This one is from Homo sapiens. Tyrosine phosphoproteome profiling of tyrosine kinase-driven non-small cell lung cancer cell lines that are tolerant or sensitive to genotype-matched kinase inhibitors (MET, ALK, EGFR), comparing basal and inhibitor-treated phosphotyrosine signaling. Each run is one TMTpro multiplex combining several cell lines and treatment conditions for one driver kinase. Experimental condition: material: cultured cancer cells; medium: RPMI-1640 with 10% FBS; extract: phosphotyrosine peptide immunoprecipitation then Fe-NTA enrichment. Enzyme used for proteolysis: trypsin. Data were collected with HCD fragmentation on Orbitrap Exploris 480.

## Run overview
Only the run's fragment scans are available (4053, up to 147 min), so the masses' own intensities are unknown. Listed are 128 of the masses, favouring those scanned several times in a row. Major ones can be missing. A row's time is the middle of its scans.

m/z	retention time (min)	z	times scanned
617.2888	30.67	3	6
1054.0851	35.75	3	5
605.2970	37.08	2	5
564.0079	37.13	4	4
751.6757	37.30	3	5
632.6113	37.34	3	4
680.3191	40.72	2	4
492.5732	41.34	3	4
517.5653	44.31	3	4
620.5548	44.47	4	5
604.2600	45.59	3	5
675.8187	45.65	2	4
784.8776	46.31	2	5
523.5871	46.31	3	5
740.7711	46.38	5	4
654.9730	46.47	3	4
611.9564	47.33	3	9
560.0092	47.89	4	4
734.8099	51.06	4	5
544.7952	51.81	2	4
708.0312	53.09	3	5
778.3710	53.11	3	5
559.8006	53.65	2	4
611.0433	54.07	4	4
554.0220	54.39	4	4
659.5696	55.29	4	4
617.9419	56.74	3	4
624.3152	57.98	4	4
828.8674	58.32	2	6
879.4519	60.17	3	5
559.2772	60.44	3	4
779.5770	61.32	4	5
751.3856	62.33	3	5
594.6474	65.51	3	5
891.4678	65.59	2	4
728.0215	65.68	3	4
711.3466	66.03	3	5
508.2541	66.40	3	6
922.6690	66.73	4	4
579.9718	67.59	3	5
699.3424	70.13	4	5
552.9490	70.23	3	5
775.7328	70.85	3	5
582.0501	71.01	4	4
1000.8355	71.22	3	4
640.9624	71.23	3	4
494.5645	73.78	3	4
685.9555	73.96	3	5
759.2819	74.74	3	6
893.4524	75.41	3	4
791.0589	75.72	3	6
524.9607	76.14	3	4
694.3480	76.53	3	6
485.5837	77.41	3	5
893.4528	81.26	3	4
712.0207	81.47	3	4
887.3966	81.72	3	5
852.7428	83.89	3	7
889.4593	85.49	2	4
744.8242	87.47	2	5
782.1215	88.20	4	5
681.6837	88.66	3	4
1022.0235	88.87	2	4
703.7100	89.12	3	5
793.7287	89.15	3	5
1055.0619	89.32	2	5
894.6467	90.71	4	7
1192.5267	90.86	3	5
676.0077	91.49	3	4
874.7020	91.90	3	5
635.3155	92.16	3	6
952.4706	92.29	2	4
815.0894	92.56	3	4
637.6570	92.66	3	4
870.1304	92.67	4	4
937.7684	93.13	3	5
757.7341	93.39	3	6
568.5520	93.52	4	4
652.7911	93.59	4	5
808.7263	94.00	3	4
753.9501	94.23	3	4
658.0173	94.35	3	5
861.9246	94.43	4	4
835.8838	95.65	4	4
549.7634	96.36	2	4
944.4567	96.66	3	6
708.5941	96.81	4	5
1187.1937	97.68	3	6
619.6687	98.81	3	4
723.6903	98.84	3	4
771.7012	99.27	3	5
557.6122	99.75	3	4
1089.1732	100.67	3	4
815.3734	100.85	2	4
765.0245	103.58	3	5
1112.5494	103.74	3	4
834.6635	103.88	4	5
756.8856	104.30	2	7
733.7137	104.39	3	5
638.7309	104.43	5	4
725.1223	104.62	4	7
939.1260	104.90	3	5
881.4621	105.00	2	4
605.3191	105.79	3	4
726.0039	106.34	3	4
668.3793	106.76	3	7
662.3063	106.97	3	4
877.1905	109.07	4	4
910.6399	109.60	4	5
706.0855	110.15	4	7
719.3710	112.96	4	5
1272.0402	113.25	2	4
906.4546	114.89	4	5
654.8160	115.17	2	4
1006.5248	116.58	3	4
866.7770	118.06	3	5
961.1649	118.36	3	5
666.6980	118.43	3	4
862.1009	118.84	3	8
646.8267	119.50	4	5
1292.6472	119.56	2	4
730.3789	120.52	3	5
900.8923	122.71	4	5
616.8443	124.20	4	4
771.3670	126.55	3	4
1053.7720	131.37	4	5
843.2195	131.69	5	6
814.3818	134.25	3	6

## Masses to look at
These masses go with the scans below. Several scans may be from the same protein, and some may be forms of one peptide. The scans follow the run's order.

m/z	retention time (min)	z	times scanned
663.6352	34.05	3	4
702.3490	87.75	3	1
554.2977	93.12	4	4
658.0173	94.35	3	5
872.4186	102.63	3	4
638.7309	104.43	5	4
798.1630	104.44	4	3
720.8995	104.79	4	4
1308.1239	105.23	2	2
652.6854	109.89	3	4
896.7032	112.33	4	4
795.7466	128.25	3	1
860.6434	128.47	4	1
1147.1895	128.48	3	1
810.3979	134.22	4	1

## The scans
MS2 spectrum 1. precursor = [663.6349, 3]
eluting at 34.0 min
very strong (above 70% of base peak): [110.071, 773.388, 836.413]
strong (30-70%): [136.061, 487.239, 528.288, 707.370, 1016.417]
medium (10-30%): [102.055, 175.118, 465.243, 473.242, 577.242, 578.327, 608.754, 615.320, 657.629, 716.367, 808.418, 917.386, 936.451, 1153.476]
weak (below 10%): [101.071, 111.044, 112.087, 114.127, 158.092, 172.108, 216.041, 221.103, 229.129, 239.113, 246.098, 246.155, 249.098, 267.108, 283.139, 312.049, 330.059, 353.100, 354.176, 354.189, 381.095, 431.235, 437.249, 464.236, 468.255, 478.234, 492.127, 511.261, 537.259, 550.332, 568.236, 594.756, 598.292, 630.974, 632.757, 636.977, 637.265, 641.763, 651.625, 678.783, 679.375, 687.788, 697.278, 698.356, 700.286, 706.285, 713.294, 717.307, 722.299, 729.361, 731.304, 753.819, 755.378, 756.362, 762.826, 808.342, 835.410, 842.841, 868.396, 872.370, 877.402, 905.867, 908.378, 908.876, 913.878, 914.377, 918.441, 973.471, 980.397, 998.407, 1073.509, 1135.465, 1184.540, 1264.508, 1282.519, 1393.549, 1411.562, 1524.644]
Candidates:
  (+304.21)-C(+57.02)LEEHY(+79.97)GTSPGQAR, very strong
Protein: Breast cancer anti-estrogen resistance protein 3 (BCAR3, O75815)
Fragment matches: immonium Q = 101.071; immonium E = 102.055; immonium H = 110.071; immonium R-NH3 = 112.087; y1-NH3 = 158.092; y1 = 175.118; immonium Y(ph) = 216.041; y2-NH3 = 229.129; internal EH-CO = 239.113; y2 = 246.155; internal EH-H2O = 249.098; internal EH = 267.108; internal PGQ = 283.139; internal HY(+79.97)-CO = 353.100; internal PGQA = 354.176; internal HY(+79.97) = 381.095; y4 = 431.235; a1 = 437.249; b1 = 465.243; b5-H2O++ = 478.234; b5++ = 487.239; y5-NH3 = 511.261; y5 = 528.288; a2 = 550.332; y10-H2O++ = 568.236; y10++ = 577.242; b2 = 578.327; y6-NH3 = 598.292; b6++ = 608.754; y6 = 615.320; p-H3PO4+++ = 630.974; y11-H2O++ = 632.757; b7++ = 637.265; y11++ = 641.763; p-H2O+++ = 657.629; b8-H2O++ = 678.783; a3 = 679.375; b8++ = 687.788; y12-H2O++ = 697.278; y7-H2O = 698.356; y12++ = 706.285; b3 = 707.370; y7 = 716.367; b9-H2O++ = 722.299; b9++ = 731.304; y13-H2O++ = 753.819; y8-H2O = 755.378; y8-NH3 = 756.362; y13++ = 762.826; y8 = 773.388; b11++ = 808.342; a4 = 808.418; b4 = 836.413; b12++ = 872.370; b5 = 973.471; y9-H2O = 998.407; y9 = 1016.417; y10-H2O = 1135.465; y10 = 1153.476; y11-H2O = 1264.508; y11 = 1282.519; y12-H2O = 1393.549; y12 = 1411.562; y13 = 1524.644

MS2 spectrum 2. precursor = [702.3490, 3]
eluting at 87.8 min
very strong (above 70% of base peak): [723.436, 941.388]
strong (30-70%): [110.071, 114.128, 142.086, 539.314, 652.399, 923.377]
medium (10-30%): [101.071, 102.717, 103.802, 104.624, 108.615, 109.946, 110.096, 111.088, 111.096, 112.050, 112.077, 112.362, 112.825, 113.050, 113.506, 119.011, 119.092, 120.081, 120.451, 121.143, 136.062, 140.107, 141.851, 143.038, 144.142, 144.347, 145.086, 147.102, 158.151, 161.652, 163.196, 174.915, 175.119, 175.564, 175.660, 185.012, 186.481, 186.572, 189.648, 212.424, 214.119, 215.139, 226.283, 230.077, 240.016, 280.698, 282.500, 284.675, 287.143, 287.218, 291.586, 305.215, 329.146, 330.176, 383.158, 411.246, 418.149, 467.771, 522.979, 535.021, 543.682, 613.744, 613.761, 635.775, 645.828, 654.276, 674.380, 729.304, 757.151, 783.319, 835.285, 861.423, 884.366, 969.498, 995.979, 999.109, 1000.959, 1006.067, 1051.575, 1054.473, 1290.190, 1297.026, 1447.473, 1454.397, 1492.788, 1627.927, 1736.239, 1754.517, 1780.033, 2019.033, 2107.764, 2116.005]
Candidates:
  (+304.21)-YAIAVNDLGTEY(+79.97)VHR, very strong
Protein: Glutaminase kidney isoform, mitochondrial (GLS, O94925)
Fragment matches: immonium H = 110.071; y1 = 175.119; cleaved tag = 305.215; internal VND = 329.146; y5-H2O++ = 383.158; y3 = 411.246; b2 = 539.314; b3 = 652.399; y4 = 654.276; b4 = 723.436; y5 = 783.319; y6 = 884.366; y7-H2O = 923.377; y7 = 941.388; b7 = 1051.575; y8 = 1054.473

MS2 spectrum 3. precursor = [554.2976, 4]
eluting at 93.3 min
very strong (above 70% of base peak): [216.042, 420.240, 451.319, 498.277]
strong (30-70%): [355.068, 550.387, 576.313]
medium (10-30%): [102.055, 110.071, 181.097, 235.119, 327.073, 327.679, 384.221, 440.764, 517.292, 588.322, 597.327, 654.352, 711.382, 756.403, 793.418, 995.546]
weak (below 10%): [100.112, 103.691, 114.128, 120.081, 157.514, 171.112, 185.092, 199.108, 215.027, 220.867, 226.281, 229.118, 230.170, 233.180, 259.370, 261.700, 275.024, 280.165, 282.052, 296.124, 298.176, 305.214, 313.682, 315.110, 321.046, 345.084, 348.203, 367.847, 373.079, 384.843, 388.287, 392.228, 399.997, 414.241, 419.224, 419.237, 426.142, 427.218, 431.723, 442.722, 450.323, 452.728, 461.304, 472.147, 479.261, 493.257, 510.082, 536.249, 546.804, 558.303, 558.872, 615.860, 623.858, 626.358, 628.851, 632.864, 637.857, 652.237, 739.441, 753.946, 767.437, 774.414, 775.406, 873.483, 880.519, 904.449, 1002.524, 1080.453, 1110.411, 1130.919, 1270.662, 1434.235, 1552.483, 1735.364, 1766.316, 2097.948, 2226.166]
Candidates:
  (+304.21)-DPHLLDPTVEY(+79.97)VK(+304.21), very strong
Protein: Breast cancer anti-estrogen resistance protein 3 (BCAR3, O75815)
Fragment matches: immonium E = 102.055; immonium H = 110.071; internal PT-CO = 171.112; internal PT-H2O = 181.097; internal PT = 199.108; immonium Y(ph) = 216.042; internal LD = 229.118; internal PH = 235.119; internal PTV-H2O = 280.165; internal PTV = 298.176; cleaved tag = 305.214; b3++ = 327.679; internal EY(+79.97)-CO = 345.084; internal PHL = 348.203; internal EY(+79.97)-H2O = 355.068; internal EY(+79.97) = 373.079; b4++ = 384.221; b1 = 420.240; internal LDPT = 427.218; b5++ = 440.764; y1 = 451.319; y4-H2O++ = 452.728; internal VEY(+79.97) = 472.147; internal HLLD = 479.261; b6++ = 498.277; b2 = 517.292; b7++ = 546.804; y2 = 550.387; internal PHLLD = 576.313; b8-H2O++ = 588.322; b8++ = 597.327; a3 = 626.358; b9-H2O++ = 637.857; b3 = 654.352; b10++ = 711.382; a4 = 739.441; b4 = 767.437; y3-H2O = 775.406; y3 = 793.418; b5 = 880.519; y4-H2O = 904.449; b6 = 995.546

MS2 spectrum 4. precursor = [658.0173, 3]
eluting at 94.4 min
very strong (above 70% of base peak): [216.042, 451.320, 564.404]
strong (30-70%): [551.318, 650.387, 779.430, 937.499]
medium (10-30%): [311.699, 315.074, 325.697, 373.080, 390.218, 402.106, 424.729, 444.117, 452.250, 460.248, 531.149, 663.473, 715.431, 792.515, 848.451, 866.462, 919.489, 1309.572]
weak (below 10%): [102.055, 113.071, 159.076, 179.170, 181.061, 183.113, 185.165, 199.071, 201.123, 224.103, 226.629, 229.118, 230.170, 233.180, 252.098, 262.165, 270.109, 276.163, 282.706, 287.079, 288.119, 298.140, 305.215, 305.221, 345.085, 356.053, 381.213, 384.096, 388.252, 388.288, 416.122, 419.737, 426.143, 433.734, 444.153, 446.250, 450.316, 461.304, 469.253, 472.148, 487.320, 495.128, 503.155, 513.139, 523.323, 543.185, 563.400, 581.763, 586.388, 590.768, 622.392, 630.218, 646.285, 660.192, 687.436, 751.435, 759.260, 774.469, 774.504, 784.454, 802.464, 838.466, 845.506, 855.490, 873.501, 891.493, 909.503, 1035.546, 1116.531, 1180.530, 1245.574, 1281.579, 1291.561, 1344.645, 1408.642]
Candidates:
  (+304.21)-M(+15.99)VVESAY(+79.97)EVIK(+304.21), very strong
Protein: L-lactate dehydrogenase B chain (LDHB, P07195)
Fragment matches: immonium E = 102.055; internal SA = 159.076; internal VE-CO = 201.123; immonium Y(ph) = 216.042; internal VE = 229.118; internal ESA-H2O = 270.109; y2++ = 282.706; internal AY(+79.97)-CO = 287.079; internal ESA = 288.119; cleaved tag = 305.215; internal AY(+79.97) = 315.074; internal Y(+79.97)E-CO = 345.085; internal Y(+79.97)E = 373.080; internal SAY(+79.97)-H2O = 384.096; y4-NH3++ = 388.252; internal SAY(+79.97) = 402.106; internal AY(+79.97)E = 444.117; y1 = 451.320; b1 = 452.250; internal Y(+79.97)EV = 472.148; b2-CH4SO = 487.320; a2 = 523.323; internal ESAY(+79.97) = 531.149; internal AY(+79.97)EV = 543.185; b2 = 551.318; y2 = 564.404; b3-CH4SO = 586.388; a3 = 622.392; b3 = 650.387; y3 = 663.473; b4-CH4SO = 715.431; a4 = 751.435; y4-H2O = 774.504; b4 = 779.430; y4 = 792.515; b5-CH4SO = 802.464; a5 = 838.466; b5-H2O = 848.451; b5 = 866.462; b6-CH4SO = 873.501; a6 = 909.503; b6-H2O = 919.489; b6 = 937.499; y5 = 1035.546; b7-CH4SO = 1116.531; b7 = 1180.530; b8-CH4SO = 1245.574; a8 = 1281.579; b8-H2O = 1291.561; b8 = 1309.572; b9-CH4SO = 1344.645; b9 = 1408.642

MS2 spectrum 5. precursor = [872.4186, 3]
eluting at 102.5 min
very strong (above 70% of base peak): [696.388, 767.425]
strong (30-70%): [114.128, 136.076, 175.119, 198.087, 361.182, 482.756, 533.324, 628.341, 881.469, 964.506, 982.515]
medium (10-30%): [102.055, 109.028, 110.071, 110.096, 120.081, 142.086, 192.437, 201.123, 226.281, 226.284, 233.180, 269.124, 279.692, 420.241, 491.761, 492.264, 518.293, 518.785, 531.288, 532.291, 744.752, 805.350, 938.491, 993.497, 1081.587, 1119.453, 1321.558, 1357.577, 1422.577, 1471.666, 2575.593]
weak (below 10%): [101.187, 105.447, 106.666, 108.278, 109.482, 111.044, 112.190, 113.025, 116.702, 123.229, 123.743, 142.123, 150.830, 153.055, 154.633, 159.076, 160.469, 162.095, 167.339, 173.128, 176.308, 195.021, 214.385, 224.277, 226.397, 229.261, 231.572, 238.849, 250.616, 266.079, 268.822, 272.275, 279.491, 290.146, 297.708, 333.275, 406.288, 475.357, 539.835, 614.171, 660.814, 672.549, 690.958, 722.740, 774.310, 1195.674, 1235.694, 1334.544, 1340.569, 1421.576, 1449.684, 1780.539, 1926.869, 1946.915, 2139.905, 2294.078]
Candidates:
  (+304.21)-DLYANTVLSGGTTM(+15.99)Y(+79.97)PGIADR, very strong
Protein: Actin, cytoplasmic 2 (ACTG1, P63261) (or a close relative)
Fragment matches: immonium Y = 136.076; y1 = 175.119; y2 = 290.146; y3 = 361.182; b1 = 420.241; y5 = 531.288; b2 = 533.324; y6 = 628.341; b3 = 696.388; b4 = 767.425; b5 = 881.469; b6-H2O = 964.506; b6 = 982.515; b7 = 1081.587; y9 = 1119.453; y12 = 1334.544; y13-CH4SO = 1357.577; y13 = 1421.576

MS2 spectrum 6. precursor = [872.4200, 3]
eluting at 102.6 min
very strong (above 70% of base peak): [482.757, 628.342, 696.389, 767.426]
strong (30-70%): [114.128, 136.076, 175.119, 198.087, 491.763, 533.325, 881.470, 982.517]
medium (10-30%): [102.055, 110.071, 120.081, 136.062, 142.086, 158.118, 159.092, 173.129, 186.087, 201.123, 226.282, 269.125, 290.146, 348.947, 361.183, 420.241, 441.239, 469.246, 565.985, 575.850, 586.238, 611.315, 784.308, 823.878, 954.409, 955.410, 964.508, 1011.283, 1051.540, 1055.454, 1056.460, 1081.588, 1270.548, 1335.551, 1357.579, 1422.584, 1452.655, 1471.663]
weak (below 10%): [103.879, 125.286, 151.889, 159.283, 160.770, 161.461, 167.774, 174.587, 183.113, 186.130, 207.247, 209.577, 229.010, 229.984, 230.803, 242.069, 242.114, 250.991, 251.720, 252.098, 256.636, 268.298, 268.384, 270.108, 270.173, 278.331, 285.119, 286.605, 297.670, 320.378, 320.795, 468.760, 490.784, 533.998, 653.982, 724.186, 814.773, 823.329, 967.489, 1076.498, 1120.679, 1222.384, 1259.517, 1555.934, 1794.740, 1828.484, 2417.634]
The same precursor as scan 5 and at about the same time. Recurring here: scan 5's b4, b5, b6, b7, y1, y2, y3 and y6.
Candidates:
  (+304.21)-DLYANTVLSGGTTM(+15.99)Y(+79.97)PGIADR, strong
Protein: Actin, cytoplasmic 2 (ACTG1, P63261) (or a close relative)
Fragment matches: immonium Y = 136.076; y1 = 175.119; y2 = 290.146; y3 = 361.183; b1 = 420.241; b2 = 533.325; y6-NH3 = 611.315; y6 = 628.342; b3 = 696.389; b4 = 767.426; b5 = 881.470; y8-CH4SO = 954.409; b6-H2O = 964.508; b6 = 982.517; y9-CH4SO = 1055.454; y9-CH4SO iso1 = 1056.460; b7 = 1081.588; y11-H2O = 1259.517; y12-CH4SO = 1270.548; y13-CH4SO = 1357.579

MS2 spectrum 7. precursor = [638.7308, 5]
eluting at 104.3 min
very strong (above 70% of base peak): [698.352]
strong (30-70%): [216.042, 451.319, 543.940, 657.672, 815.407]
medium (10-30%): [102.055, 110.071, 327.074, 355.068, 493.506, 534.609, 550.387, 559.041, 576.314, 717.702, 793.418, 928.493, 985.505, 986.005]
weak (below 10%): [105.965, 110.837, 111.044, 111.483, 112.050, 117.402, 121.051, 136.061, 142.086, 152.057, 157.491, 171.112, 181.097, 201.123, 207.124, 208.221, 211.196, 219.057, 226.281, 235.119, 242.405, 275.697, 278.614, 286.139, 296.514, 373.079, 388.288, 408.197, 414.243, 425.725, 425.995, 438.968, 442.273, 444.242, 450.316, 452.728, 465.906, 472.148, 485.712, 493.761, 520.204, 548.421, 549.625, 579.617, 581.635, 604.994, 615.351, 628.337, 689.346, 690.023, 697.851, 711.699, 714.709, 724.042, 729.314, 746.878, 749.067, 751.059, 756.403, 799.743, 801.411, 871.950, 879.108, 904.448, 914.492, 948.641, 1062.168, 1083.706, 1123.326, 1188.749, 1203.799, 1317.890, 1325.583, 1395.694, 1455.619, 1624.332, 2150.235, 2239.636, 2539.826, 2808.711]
Compared with scan 3, the neutral mass is about 975.46 Da heavier. Recurring here: scan 3's y1, y2 and y3. Moved by the same mass, divided by the ion's charge: that scan's b1 to 1395.694 (b9 here), b3++ to 815.407 (b11++ here), b4++ to 871.950 (b12++ here), b5++ to 928.493 (b13++ here), b6++ to 986.005 (b14++ here).
Candidates:
  (+304.21)-HGETFTFRDPHLLDPTVEY(+79.97)VK(+304.21), very strong
Protein: Breast cancer anti-estrogen resistance protein 3 (BCAR3, O75815)
Fragment matches: immonium E = 102.055; immonium H = 110.071; internal TV = 201.123; internal PH-CO = 207.124; immonium Y(ph) = 216.042; internal PH = 235.119; y2++ = 275.697; internal EY(+79.97)-H2O = 355.068; internal EY(+79.97) = 373.079; b1 = 442.273; y1 = 451.319; y4-H2O++ = 452.728; b9+++ = 465.906; internal VEY(+79.97) = 472.148; b11+++ = 543.940; y2 = 550.387; internal PHLLD = 576.314; b12+++ = 581.635; b3 = 628.337; b14+++ = 657.672; b15+++ = 690.023; b9++ = 698.352; b10++ = 746.878; y3 = 793.418; b18+++ = 799.743; b11++ = 815.407; b12++ = 871.950; y4-H2O = 904.448; b13++ = 928.493; b14++ = 986.005; b9 = 1395.694

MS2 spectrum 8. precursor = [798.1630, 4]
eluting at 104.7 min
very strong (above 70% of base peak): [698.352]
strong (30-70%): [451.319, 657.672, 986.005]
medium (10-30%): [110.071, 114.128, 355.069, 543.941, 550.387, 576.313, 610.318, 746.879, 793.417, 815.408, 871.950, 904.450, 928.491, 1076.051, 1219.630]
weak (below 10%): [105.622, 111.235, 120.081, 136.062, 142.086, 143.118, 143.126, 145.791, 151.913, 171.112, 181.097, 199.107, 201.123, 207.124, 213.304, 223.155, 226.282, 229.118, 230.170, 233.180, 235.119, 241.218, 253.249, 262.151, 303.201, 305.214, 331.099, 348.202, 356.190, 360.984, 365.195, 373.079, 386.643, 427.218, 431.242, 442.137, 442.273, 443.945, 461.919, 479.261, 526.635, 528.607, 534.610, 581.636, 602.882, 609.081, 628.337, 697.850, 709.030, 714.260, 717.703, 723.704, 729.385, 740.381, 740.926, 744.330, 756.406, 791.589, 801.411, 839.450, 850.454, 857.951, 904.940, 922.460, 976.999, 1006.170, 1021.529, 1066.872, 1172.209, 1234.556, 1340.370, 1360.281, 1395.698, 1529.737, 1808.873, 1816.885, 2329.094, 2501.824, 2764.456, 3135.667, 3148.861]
The same neutral mass as scan 7, at another charge and at about the same time. Shared peaks include that scan's b12++, b12+++, b13++, b14++, b14+++, y1, y2 and y3.
Candidates:
  (+304.21)-HGETFTFRDPHLLDPTVEY(+79.97)VK(+304.21), very strong
Protein: Breast cancer anti-estrogen resistance protein 3 (BCAR3, O75815)
Fragment matches: immonium H = 110.071; immonium F = 120.081; internal PT-CO = 171.112; internal PT-H2O = 181.097; internal PT = 199.107; internal TV = 201.123; internal PH-CO = 207.124; internal LD = 229.118; internal PH = 235.119; cleaved tag = 305.214; internal PHL = 348.202; internal EY(+79.97)-H2O = 355.069; b4-H2O++ = 356.190; b4++ = 365.195; internal EY(+79.97) = 373.079; internal LDPT = 427.218; b1 = 442.273; y1 = 451.319; internal HLLD = 479.261; b11+++ = 543.941; y2 = 550.387; internal PHLLD = 576.313; b12+++ = 581.636; y7++ = 610.318; b3 = 628.337; b14+++ = 657.672; b9++ = 698.352; b16+++ = 723.704; b4 = 729.385; b10++ = 746.879; y3 = 793.417; b11++ = 815.408; b12++ = 871.950; y4-H2O = 904.450; y4 = 922.460; b13++ = 928.491; b14-H2O++ = 976.999; b14++ = 986.005; y5 = 1021.529; b16-H2O++ = 1076.051; y7 = 1219.630; b9 = 1395.698

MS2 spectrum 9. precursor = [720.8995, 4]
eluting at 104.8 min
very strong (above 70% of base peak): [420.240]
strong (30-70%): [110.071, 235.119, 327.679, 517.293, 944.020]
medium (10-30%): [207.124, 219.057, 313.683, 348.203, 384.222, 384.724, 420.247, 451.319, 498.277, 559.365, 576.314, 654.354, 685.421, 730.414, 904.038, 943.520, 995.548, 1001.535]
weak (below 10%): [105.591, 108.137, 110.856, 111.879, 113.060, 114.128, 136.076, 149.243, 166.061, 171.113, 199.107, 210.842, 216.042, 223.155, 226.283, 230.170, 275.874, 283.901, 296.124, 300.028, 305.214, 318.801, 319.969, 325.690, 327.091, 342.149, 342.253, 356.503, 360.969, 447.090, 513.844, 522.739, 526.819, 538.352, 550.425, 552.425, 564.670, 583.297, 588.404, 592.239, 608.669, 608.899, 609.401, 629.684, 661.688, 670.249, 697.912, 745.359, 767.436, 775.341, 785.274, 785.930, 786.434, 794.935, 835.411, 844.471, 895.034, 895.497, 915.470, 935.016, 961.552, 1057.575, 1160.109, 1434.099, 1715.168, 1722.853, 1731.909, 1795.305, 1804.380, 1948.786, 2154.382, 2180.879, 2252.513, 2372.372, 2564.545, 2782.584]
Compared with scan 3, the neutral mass is about 666.41 Da heavier. The peaks in common include scan 3's b2, b3, b3++, b4, b4++, b6, b6++ and y1.
Candidates:
  (+304.21)-DPHLLDPTVEY(+79.97)VK(+304.21)FSK(+304.21), very strong
Protein: Breast cancer anti-estrogen resistance protein 3 (BCAR3, O75815)
Fragment matches: immonium H = 110.071; immonium Y = 136.076; internal PT-CO = 171.113; internal PT = 199.107; internal PH-CO = 207.124; immonium Y(ph) = 216.042; internal PH = 235.119; cleaved tag = 305.214; b3++ = 327.679; internal PHL = 348.203; b4++ = 384.222; b1 = 420.240; y1 = 451.319; b6++ = 498.277; b2 = 517.293; y2 = 538.352; y4++ = 559.365; internal PHLLD = 576.314; y5++ = 608.899; y5++ iso1 = 609.401; b3 = 654.354; internal PTVEY(+79.97) = 670.249; y3 = 685.421; y6++ = 730.414; b4 = 767.436; y7-H2O++ = 785.930; y7-H2O++ iso1 = 786.434; y7++ = 794.935; y8++ = 844.471; y10++ = 943.520; y10++ iso1 = 944.020; b6 = 995.548; y12++ = 1057.575

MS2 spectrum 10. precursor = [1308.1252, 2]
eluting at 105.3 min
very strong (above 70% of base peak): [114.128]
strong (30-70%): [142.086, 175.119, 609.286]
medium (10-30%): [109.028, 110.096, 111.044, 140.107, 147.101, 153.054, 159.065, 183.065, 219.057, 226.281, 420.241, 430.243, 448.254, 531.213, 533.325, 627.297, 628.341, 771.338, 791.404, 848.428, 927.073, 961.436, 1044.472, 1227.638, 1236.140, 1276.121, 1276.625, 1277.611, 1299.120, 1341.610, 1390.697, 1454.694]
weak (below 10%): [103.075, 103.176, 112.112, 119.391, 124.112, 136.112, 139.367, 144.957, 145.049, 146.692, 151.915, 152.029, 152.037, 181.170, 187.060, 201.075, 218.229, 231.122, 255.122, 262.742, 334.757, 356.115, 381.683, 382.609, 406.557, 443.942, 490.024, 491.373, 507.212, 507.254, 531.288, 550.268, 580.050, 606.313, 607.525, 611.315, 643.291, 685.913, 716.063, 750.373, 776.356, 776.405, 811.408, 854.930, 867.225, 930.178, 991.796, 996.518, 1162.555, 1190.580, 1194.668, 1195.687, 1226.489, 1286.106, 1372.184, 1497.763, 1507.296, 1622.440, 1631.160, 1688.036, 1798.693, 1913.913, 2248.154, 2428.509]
Same neutral mass as scan 5, in a different charge state, but 3 min later. A modification may sit on another residue here, which would move the fragments between the two sites. Recurring here: scan 5's b1, b2, y1, y5 and y6.
Candidates:
  (+304.21)-DLY(+79.97)ANTVLSGGTTM(+15.99)YPGIADR, very strong
Protein: Actin, cytoplasmic 2 (ACTG1, P63261) (or a close relative)
Fragment matches: y1 = 175.119; b1 = 420.241; y5 = 531.288; b2 = 533.325; y6-NH3 = 611.315; y6 = 628.341; b3 = 776.356; y7 = 791.404; b5 = 961.436; b6-H2O = 1044.472; y12-CH4SO = 1190.580; p-CH4SO++ = 1276.121; p-CH4SO++ iso1 = 1276.625; y13-CH4SO = 1277.611; p-H2O++ = 1299.120; y13 = 1341.610; y14-CH4SO = 1390.697; y14 = 1454.694

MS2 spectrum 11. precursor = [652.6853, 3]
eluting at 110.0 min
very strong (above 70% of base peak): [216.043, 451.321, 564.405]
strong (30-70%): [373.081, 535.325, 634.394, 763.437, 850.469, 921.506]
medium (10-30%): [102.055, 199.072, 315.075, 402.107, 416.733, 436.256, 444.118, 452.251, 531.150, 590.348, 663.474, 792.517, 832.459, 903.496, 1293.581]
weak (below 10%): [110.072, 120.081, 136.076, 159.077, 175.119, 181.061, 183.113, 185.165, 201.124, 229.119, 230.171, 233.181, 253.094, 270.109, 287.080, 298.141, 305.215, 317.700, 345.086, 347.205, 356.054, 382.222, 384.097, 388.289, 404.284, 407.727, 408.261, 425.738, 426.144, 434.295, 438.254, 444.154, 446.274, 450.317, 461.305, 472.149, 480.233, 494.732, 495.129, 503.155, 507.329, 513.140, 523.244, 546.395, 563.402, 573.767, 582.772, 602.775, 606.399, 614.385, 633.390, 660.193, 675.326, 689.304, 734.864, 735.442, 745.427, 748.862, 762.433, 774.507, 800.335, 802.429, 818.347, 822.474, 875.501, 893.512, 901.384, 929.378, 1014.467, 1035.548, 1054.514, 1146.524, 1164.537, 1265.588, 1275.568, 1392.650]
Compared with scan 4, the neutral mass is about 16.00 Da lighter. The peaks in common include scan 4's y1, y2, y3, y4 and y5. Shifted by that mass: that scan's b1 to 436.256, b2 to 535.325, b3 to 634.394, b4 to 763.437, b5 to 850.469.
Candidates:
  (+304.21)-MVVESAY(+79.97)EVIK(+304.21), very strong
Protein: L-lactate dehydrogenase B chain (LDHB, P07195)
Fragment matches: immonium E = 102.055; immonium Y = 136.076; internal SA = 159.077; internal VE-CO = 201.124; immonium Y(ph) = 216.043; internal VE = 229.119; internal AY(+79.97)-CO = 287.080; cleaved tag = 305.215; internal AY(+79.97) = 315.075; internal Y(+79.97)E-CO = 345.086; internal Y(+79.97)E = 373.081; internal SAY(+79.97)-H2O = 384.097; internal SAY(+79.97) = 402.107; a1 = 408.261; y1-NH3 = 434.295; b1 = 436.256; internal AY(+79.97)E = 444.118; y1 = 451.321; internal Y(+79.97)EV = 472.149; a2 = 507.329; internal ESAY(+79.97) = 531.150; b2 = 535.325; y2-H2O = 546.395; y2 = 564.405; a3 = 606.399; b3 = 634.394; y3 = 663.474; a4 = 735.442; b4-H2O = 745.427; b4 = 763.437; y4-H2O = 774.507; y4 = 792.517; a5 = 822.474; b5-H2O = 832.459; b5 = 850.469; a6 = 893.512; b6-H2O = 903.496; b6 = 921.506; y5 = 1035.548; b7-H2O = 1146.524; b7 = 1164.537; a8 = 1265.588; b8-H2O = 1275.568; b8 = 1293.581; b9 = 1392.650

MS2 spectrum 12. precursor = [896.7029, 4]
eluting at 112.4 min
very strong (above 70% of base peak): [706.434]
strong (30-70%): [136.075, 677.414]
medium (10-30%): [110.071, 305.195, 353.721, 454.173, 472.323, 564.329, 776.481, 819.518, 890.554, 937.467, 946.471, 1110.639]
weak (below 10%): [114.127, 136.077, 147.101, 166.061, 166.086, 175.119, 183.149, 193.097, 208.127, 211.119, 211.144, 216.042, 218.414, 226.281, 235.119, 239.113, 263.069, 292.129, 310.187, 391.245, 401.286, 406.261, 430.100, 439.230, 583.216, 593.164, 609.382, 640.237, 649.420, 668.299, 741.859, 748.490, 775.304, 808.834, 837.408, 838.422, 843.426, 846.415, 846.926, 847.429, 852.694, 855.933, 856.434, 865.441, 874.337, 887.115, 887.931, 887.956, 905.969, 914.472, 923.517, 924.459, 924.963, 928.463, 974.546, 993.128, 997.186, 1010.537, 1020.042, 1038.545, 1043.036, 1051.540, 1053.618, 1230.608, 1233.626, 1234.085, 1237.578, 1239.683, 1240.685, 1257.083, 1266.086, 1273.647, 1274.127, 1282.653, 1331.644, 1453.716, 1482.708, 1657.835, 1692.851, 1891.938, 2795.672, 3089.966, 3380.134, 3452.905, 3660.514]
Candidates:
  (+304.21)-TTGIVM(+15.99)DSGDGVTHTVPIY(+79.97)EGYALPHAILR, very strong
Protein: Actin, cytoplasmic 2 (ACTG1, P63261) (or a close relative)
Fragment matches: immonium H = 110.071; immonium Y = 136.075; y1 = 175.119; internal PI-CO = 183.149; internal TH-CO = 211.119; internal PI = 211.144; immonium Y(ph) = 216.042; internal PH = 235.119; internal TH = 239.113; internal M(+15.99)D = 263.069; internal GYA = 292.129; y5++ = 305.195; y6++ = 353.721; y3 = 401.286; b1 = 406.261; internal Y(+79.97)EG = 430.100; internal VTHT = 439.230; internal PIY(+79.97) = 454.173; y4 = 472.323; b3 = 564.329; internal PIY(+79.97)E = 583.216; internal Y(+79.97)EGY = 593.164; y5 = 609.382; internal PIY(+79.97)EG = 640.237; a4 = 649.420; b4 = 677.414; y6 = 706.434; y12++ = 741.859; a5 = 748.490; b5 = 776.481; y7 = 819.518; b14-H2O++ = 837.408; y14-NH3++ = 838.422; b14++ = 846.415; y14++ = 846.926; b15-H2O++ = 887.931; y15-NH3++ = 887.956; y8 = 890.554; b6 = 923.517; b16-H2O++ = 937.467; b16++ = 946.471; b7-CH4SO = 974.546; b7 = 1038.545; b18++ = 1051.540; y9 = 1053.618; y10 = 1110.639; b10-CH4SO = 1233.626; b20++ = 1237.578; y11 = 1239.683; y11 iso1 = 1240.685; b21-H2O++ = 1257.083; b21++ = 1266.086; b12 = 1453.716; y12 = 1482.708; y14 = 1692.851; b16 = 1891.938

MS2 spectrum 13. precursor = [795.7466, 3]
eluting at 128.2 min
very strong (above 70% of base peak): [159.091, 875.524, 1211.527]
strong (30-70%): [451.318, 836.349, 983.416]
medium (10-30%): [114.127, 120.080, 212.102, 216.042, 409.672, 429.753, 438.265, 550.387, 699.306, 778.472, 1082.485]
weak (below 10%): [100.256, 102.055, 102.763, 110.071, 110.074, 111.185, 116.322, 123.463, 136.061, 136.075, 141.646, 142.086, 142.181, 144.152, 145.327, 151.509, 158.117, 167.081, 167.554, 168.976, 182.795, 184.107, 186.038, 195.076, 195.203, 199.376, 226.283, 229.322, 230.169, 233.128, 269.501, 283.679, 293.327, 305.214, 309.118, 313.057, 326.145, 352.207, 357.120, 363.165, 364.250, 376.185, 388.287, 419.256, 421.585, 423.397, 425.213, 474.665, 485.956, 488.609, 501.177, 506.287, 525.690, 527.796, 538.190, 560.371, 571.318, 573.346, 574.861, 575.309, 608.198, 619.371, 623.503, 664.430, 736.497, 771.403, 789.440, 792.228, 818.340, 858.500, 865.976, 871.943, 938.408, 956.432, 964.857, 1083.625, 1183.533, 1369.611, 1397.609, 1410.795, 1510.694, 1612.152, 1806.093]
Candidates:
  (+304.21)-NSSY(+79.97)FVEWIPNNVK(+304.21), very strong
Protein: Tubulin beta-3 chain (TUBB3, Q13509) (or a close relative)
Fragment matches: immonium E = 102.055; immonium F = 120.080; immonium Y = 136.075; immonium W = 159.091; internal PN-CO = 184.107; internal PN = 212.102; immonium Y(ph) = 216.042; cleaved tag = 305.214; internal PNN = 326.145; internal FVE = 376.185; b1 = 419.256; internal PNNV = 425.213; y5-NH3++ = 429.753; y5++ = 438.265; y1 = 451.318; b2 = 506.287; y2 = 550.387; b3-H2O = 575.309; y3 = 664.430; y4 = 778.472; b4-H2O = 818.340; b4 = 836.349; y5-NH3 = 858.500; y5 = 875.524; b5 = 983.416; b6 = 1082.485; a7 = 1183.533; b7 = 1211.527; a8 = 1369.611; b8 = 1397.609; b9 = 1510.694

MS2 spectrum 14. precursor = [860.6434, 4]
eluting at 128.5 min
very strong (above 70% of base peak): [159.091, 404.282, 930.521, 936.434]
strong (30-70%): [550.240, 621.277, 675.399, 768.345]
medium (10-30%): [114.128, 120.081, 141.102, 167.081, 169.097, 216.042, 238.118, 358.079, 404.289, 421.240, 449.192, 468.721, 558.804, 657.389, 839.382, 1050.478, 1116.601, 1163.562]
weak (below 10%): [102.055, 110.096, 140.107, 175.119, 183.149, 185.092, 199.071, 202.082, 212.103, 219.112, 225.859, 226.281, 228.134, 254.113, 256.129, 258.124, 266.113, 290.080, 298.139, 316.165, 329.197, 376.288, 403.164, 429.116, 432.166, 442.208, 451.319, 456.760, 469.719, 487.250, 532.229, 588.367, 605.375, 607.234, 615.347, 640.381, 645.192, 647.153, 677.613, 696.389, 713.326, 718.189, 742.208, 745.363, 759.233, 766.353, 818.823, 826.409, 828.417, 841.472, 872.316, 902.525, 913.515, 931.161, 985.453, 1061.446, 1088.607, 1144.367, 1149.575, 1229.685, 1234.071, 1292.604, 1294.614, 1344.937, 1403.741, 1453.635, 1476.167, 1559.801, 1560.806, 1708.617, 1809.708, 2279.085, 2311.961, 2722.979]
Candidates:
  (+304.21)-VPSSPSAWLNSEANY(+79.97)C(+57.02)ELNPAFATGC(+57.02)GR, very strong
Protein: Breast cancer anti-estrogen resistance protein 3 (BCAR3, O75815)
Fragment matches: immonium E = 102.055; immonium F = 120.081; internal PA-CO = 141.102; immonium W = 159.091; internal PS-H2O = 167.081; internal PA = 169.097; y1 = 175.119; internal PS = 185.092; internal NS = 202.082; internal NP = 212.103; immonium Y(ph) = 216.042; internal AF = 219.112; internal LN = 228.134; internal PSA-H2O = 238.118; internal PSA = 256.129; internal AW = 258.124; internal C(+57.02)E = 290.080; internal PAF = 316.165; internal NY(+79.97) = 358.079; a1 = 376.288; internal C(+57.02)EL = 403.164; b1 = 404.282; internal ANY(+79.97) = 429.116; y4-NH3 = 432.166; internal PSAW = 442.208; y4 = 449.192; y9++ = 468.721; y5-H2O = 532.229; y5 = 550.240; b3 = 588.367; y6 = 621.277; internal NY(+79.97)C(+57.02)E = 647.153; b4-H2O = 657.389; b4 = 675.399; y7 = 768.345; y8 = 839.382; b6-H2O = 841.472; a7 = 902.525; b7 = 930.521; y9 = 936.434; y10 = 1050.478; a8 = 1088.607; b8 = 1116.601; y11 = 1163.562; b9 = 1229.685; y12 = 1292.604; b12 = 1559.801; b12 iso1 = 1560.806; y15 = 1809.708

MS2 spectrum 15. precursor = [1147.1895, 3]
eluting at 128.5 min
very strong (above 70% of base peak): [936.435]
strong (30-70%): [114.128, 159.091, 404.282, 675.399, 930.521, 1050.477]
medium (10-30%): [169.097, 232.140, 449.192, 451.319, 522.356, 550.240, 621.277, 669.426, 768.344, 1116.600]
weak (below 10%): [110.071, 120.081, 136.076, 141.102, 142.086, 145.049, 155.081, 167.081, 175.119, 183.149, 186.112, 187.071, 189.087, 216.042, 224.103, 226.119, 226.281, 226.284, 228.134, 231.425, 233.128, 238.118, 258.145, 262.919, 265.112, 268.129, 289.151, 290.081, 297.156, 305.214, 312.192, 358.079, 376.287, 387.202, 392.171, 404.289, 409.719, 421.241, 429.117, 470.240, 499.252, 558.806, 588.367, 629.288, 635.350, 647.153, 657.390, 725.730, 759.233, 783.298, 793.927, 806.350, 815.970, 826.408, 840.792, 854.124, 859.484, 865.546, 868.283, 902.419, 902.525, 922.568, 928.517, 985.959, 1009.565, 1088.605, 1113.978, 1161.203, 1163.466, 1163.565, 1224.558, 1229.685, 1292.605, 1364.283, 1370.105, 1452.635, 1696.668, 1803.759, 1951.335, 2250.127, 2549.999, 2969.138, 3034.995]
Same neutral mass as scan 14, in a different charge state and at about the same time. Recurring here: that scan's y4, y5, y6, y7, y9, y10, y11 and y12.
Candidates:
  (+304.21)-VPSSPSAWLNSEANY(+79.97)C(+57.02)ELNPAFATGC(+57.02)GR, moderate
  (+304.21)-VPSSPSAWLNS(+79.97)EANYC(+57.02)ELNPAFATGC(+57.02)GR, very weak
The peaks do not settle the modification site.
Protein: Breast cancer anti-estrogen resistance protein 3 (BCAR3, O75815)
Fragment matches (best match): immonium F = 120.081; immonium Y = 136.076; internal PA-CO = 141.102; immonium W = 159.091; internal PA = 169.097; y1 = 175.119; immonium Y(ph) = 216.042; internal LN = 228.134; y2 = 232.140; internal C(+57.02)E = 290.081; cleaved tag = 305.214; internal NY(+79.97) = 358.079; a1 = 376.287; internal PAFA = 387.202; y3 = 392.171; b1 = 404.282; internal ANY(+79.97) = 429.117; y4 = 449.192; y5 = 550.240; b3 = 588.367; y6 = 621.277; internal NY(+79.97)C(+57.02)E = 647.153; b4-H2O = 657.390; b4 = 675.399; y7 = 768.344; b6 = 859.484; a7 = 902.525; b7 = 930.521; y9 = 936.435; y10 = 1050.477; a8 = 1088.605; b8 = 1116.600; y11 = 1163.565; b9 = 1229.685; y12 = 1292.605; y13 = 1452.635

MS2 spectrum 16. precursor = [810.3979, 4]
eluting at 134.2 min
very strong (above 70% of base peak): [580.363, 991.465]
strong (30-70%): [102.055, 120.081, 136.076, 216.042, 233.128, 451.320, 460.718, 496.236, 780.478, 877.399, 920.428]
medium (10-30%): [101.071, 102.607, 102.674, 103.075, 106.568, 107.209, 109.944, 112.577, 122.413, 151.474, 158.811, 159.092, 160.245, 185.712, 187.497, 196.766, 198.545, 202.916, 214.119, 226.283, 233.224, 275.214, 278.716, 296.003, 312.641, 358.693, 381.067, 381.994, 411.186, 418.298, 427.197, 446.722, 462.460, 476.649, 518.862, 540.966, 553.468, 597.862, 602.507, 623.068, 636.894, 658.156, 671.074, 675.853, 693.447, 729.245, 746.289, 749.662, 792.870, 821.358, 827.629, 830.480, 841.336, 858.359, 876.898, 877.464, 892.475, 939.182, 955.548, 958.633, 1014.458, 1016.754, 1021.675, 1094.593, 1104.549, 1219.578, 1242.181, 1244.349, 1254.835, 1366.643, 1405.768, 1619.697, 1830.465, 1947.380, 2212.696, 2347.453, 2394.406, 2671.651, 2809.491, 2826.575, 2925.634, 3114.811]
Candidates:
  (+304.21)-LC(+57.02)Y(+79.97)VALDFEQEMATAASSSSLEK(+304.21), very strong
Protein: Actin, cytoplasmic 2 (ACTG1, P63261) (or a close relative)
Fragment matches: immonium Q = 101.071; immonium E = 102.055; immonium F = 120.081; immonium Y = 136.076; immonium Y(ph) = 216.042; b1 = 418.298; y1 = 451.320; y2 = 580.363; y3 = 693.447; y4 = 780.478; b3 = 821.358; b4 = 920.428; b5 = 991.465; y8-H2O = 1094.593; b6 = 1104.549; b7 = 1219.578; b8 = 1366.643

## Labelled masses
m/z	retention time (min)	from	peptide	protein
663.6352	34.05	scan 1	(+304.21)-C(+57.02)LEEHY(+79.97)GTSPGQAR	BCAR3
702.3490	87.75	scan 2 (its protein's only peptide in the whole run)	(+304.21)-YAIAVNDLGTEY(+79.97)VHR	GLS (rests on one peptide)
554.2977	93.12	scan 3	(+304.21)-DPHLLDPTVEY(+79.97)VK(+304.21)	BCAR3
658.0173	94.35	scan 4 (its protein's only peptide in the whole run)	(+304.21)-M(+15.99)VVESAY(+79.97)EVIK(+304.21)	LDHB (rests on one peptide)
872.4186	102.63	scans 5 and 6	(+304.21)-DLYANTVLSGGTTM(+15.99)Y(+79.97)PGIADR	ACTG1 (or a close relative)
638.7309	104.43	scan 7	(+304.21)-HGETFTFRDPHLLDPTVEY(+79.97)VK(+304.21)	BCAR3
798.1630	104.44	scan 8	(+304.21)-HGETFTFRDPHLLDPTVEY(+79.97)VK(+304.21)	BCAR3
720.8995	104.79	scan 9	(+304.21)-DPHLLDPTVEY(+79.97)VK(+304.21)FSK(+304.21)	BCAR3
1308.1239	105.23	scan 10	(+304.21)-DLY(+79.97)ANTVLSGGTTM(+15.99)YPGIADR	ACTG1 (or a close relative)
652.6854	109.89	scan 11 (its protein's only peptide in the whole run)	(+304.21)-MVVESAY(+79.97)EVIK(+304.21)	LDHB (rests on one peptide)
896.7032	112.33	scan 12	(+304.21)-TTGIVM(+15.99)DSGDGVTHTVPIY(+79.97)EGYALPHAILR	ACTG1 (or a close relative)
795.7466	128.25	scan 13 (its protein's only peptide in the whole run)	(+304.21)-NSSY(+79.97)FVEWIPNNVK(+304.21)	TUBB3 (or a close relative) (rests on one peptide)
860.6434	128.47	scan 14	(+304.21)-VPSSPSAWLNSEANY(+79.97)C(+57.02)ELNPAFATGC(+57.02)GR	BCAR3
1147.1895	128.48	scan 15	(+304.21)-VPSSPSAWLNSEANY(+79.97)C(+57.02)ELNPAFATGC(+57.02)GR (site uncertain)	BCAR3
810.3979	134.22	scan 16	(+304.21)-LC(+57.02)Y(+79.97)VALDFEQEMATAASSSSLEK(+304.21)	ACTG1 (or a close relative)

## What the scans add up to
- Scans 1, 3, 7, 8, 9, 14 and 15: 5 peptides of Breast cancer anti-estrogen resistance protein 3 (BCAR3, O75815). These scans cover residues 99-122, 261-274 and 415-442 of its 825 residues.
- Scans 5, 6, 10, 12 and 16: 3 peptides of Actin, cytoplasmic 2 (ACTG1, P63261). These scans cover residues 148-177, 216-238 and 292-312 of its 375 residues. Each could also come from a close relative.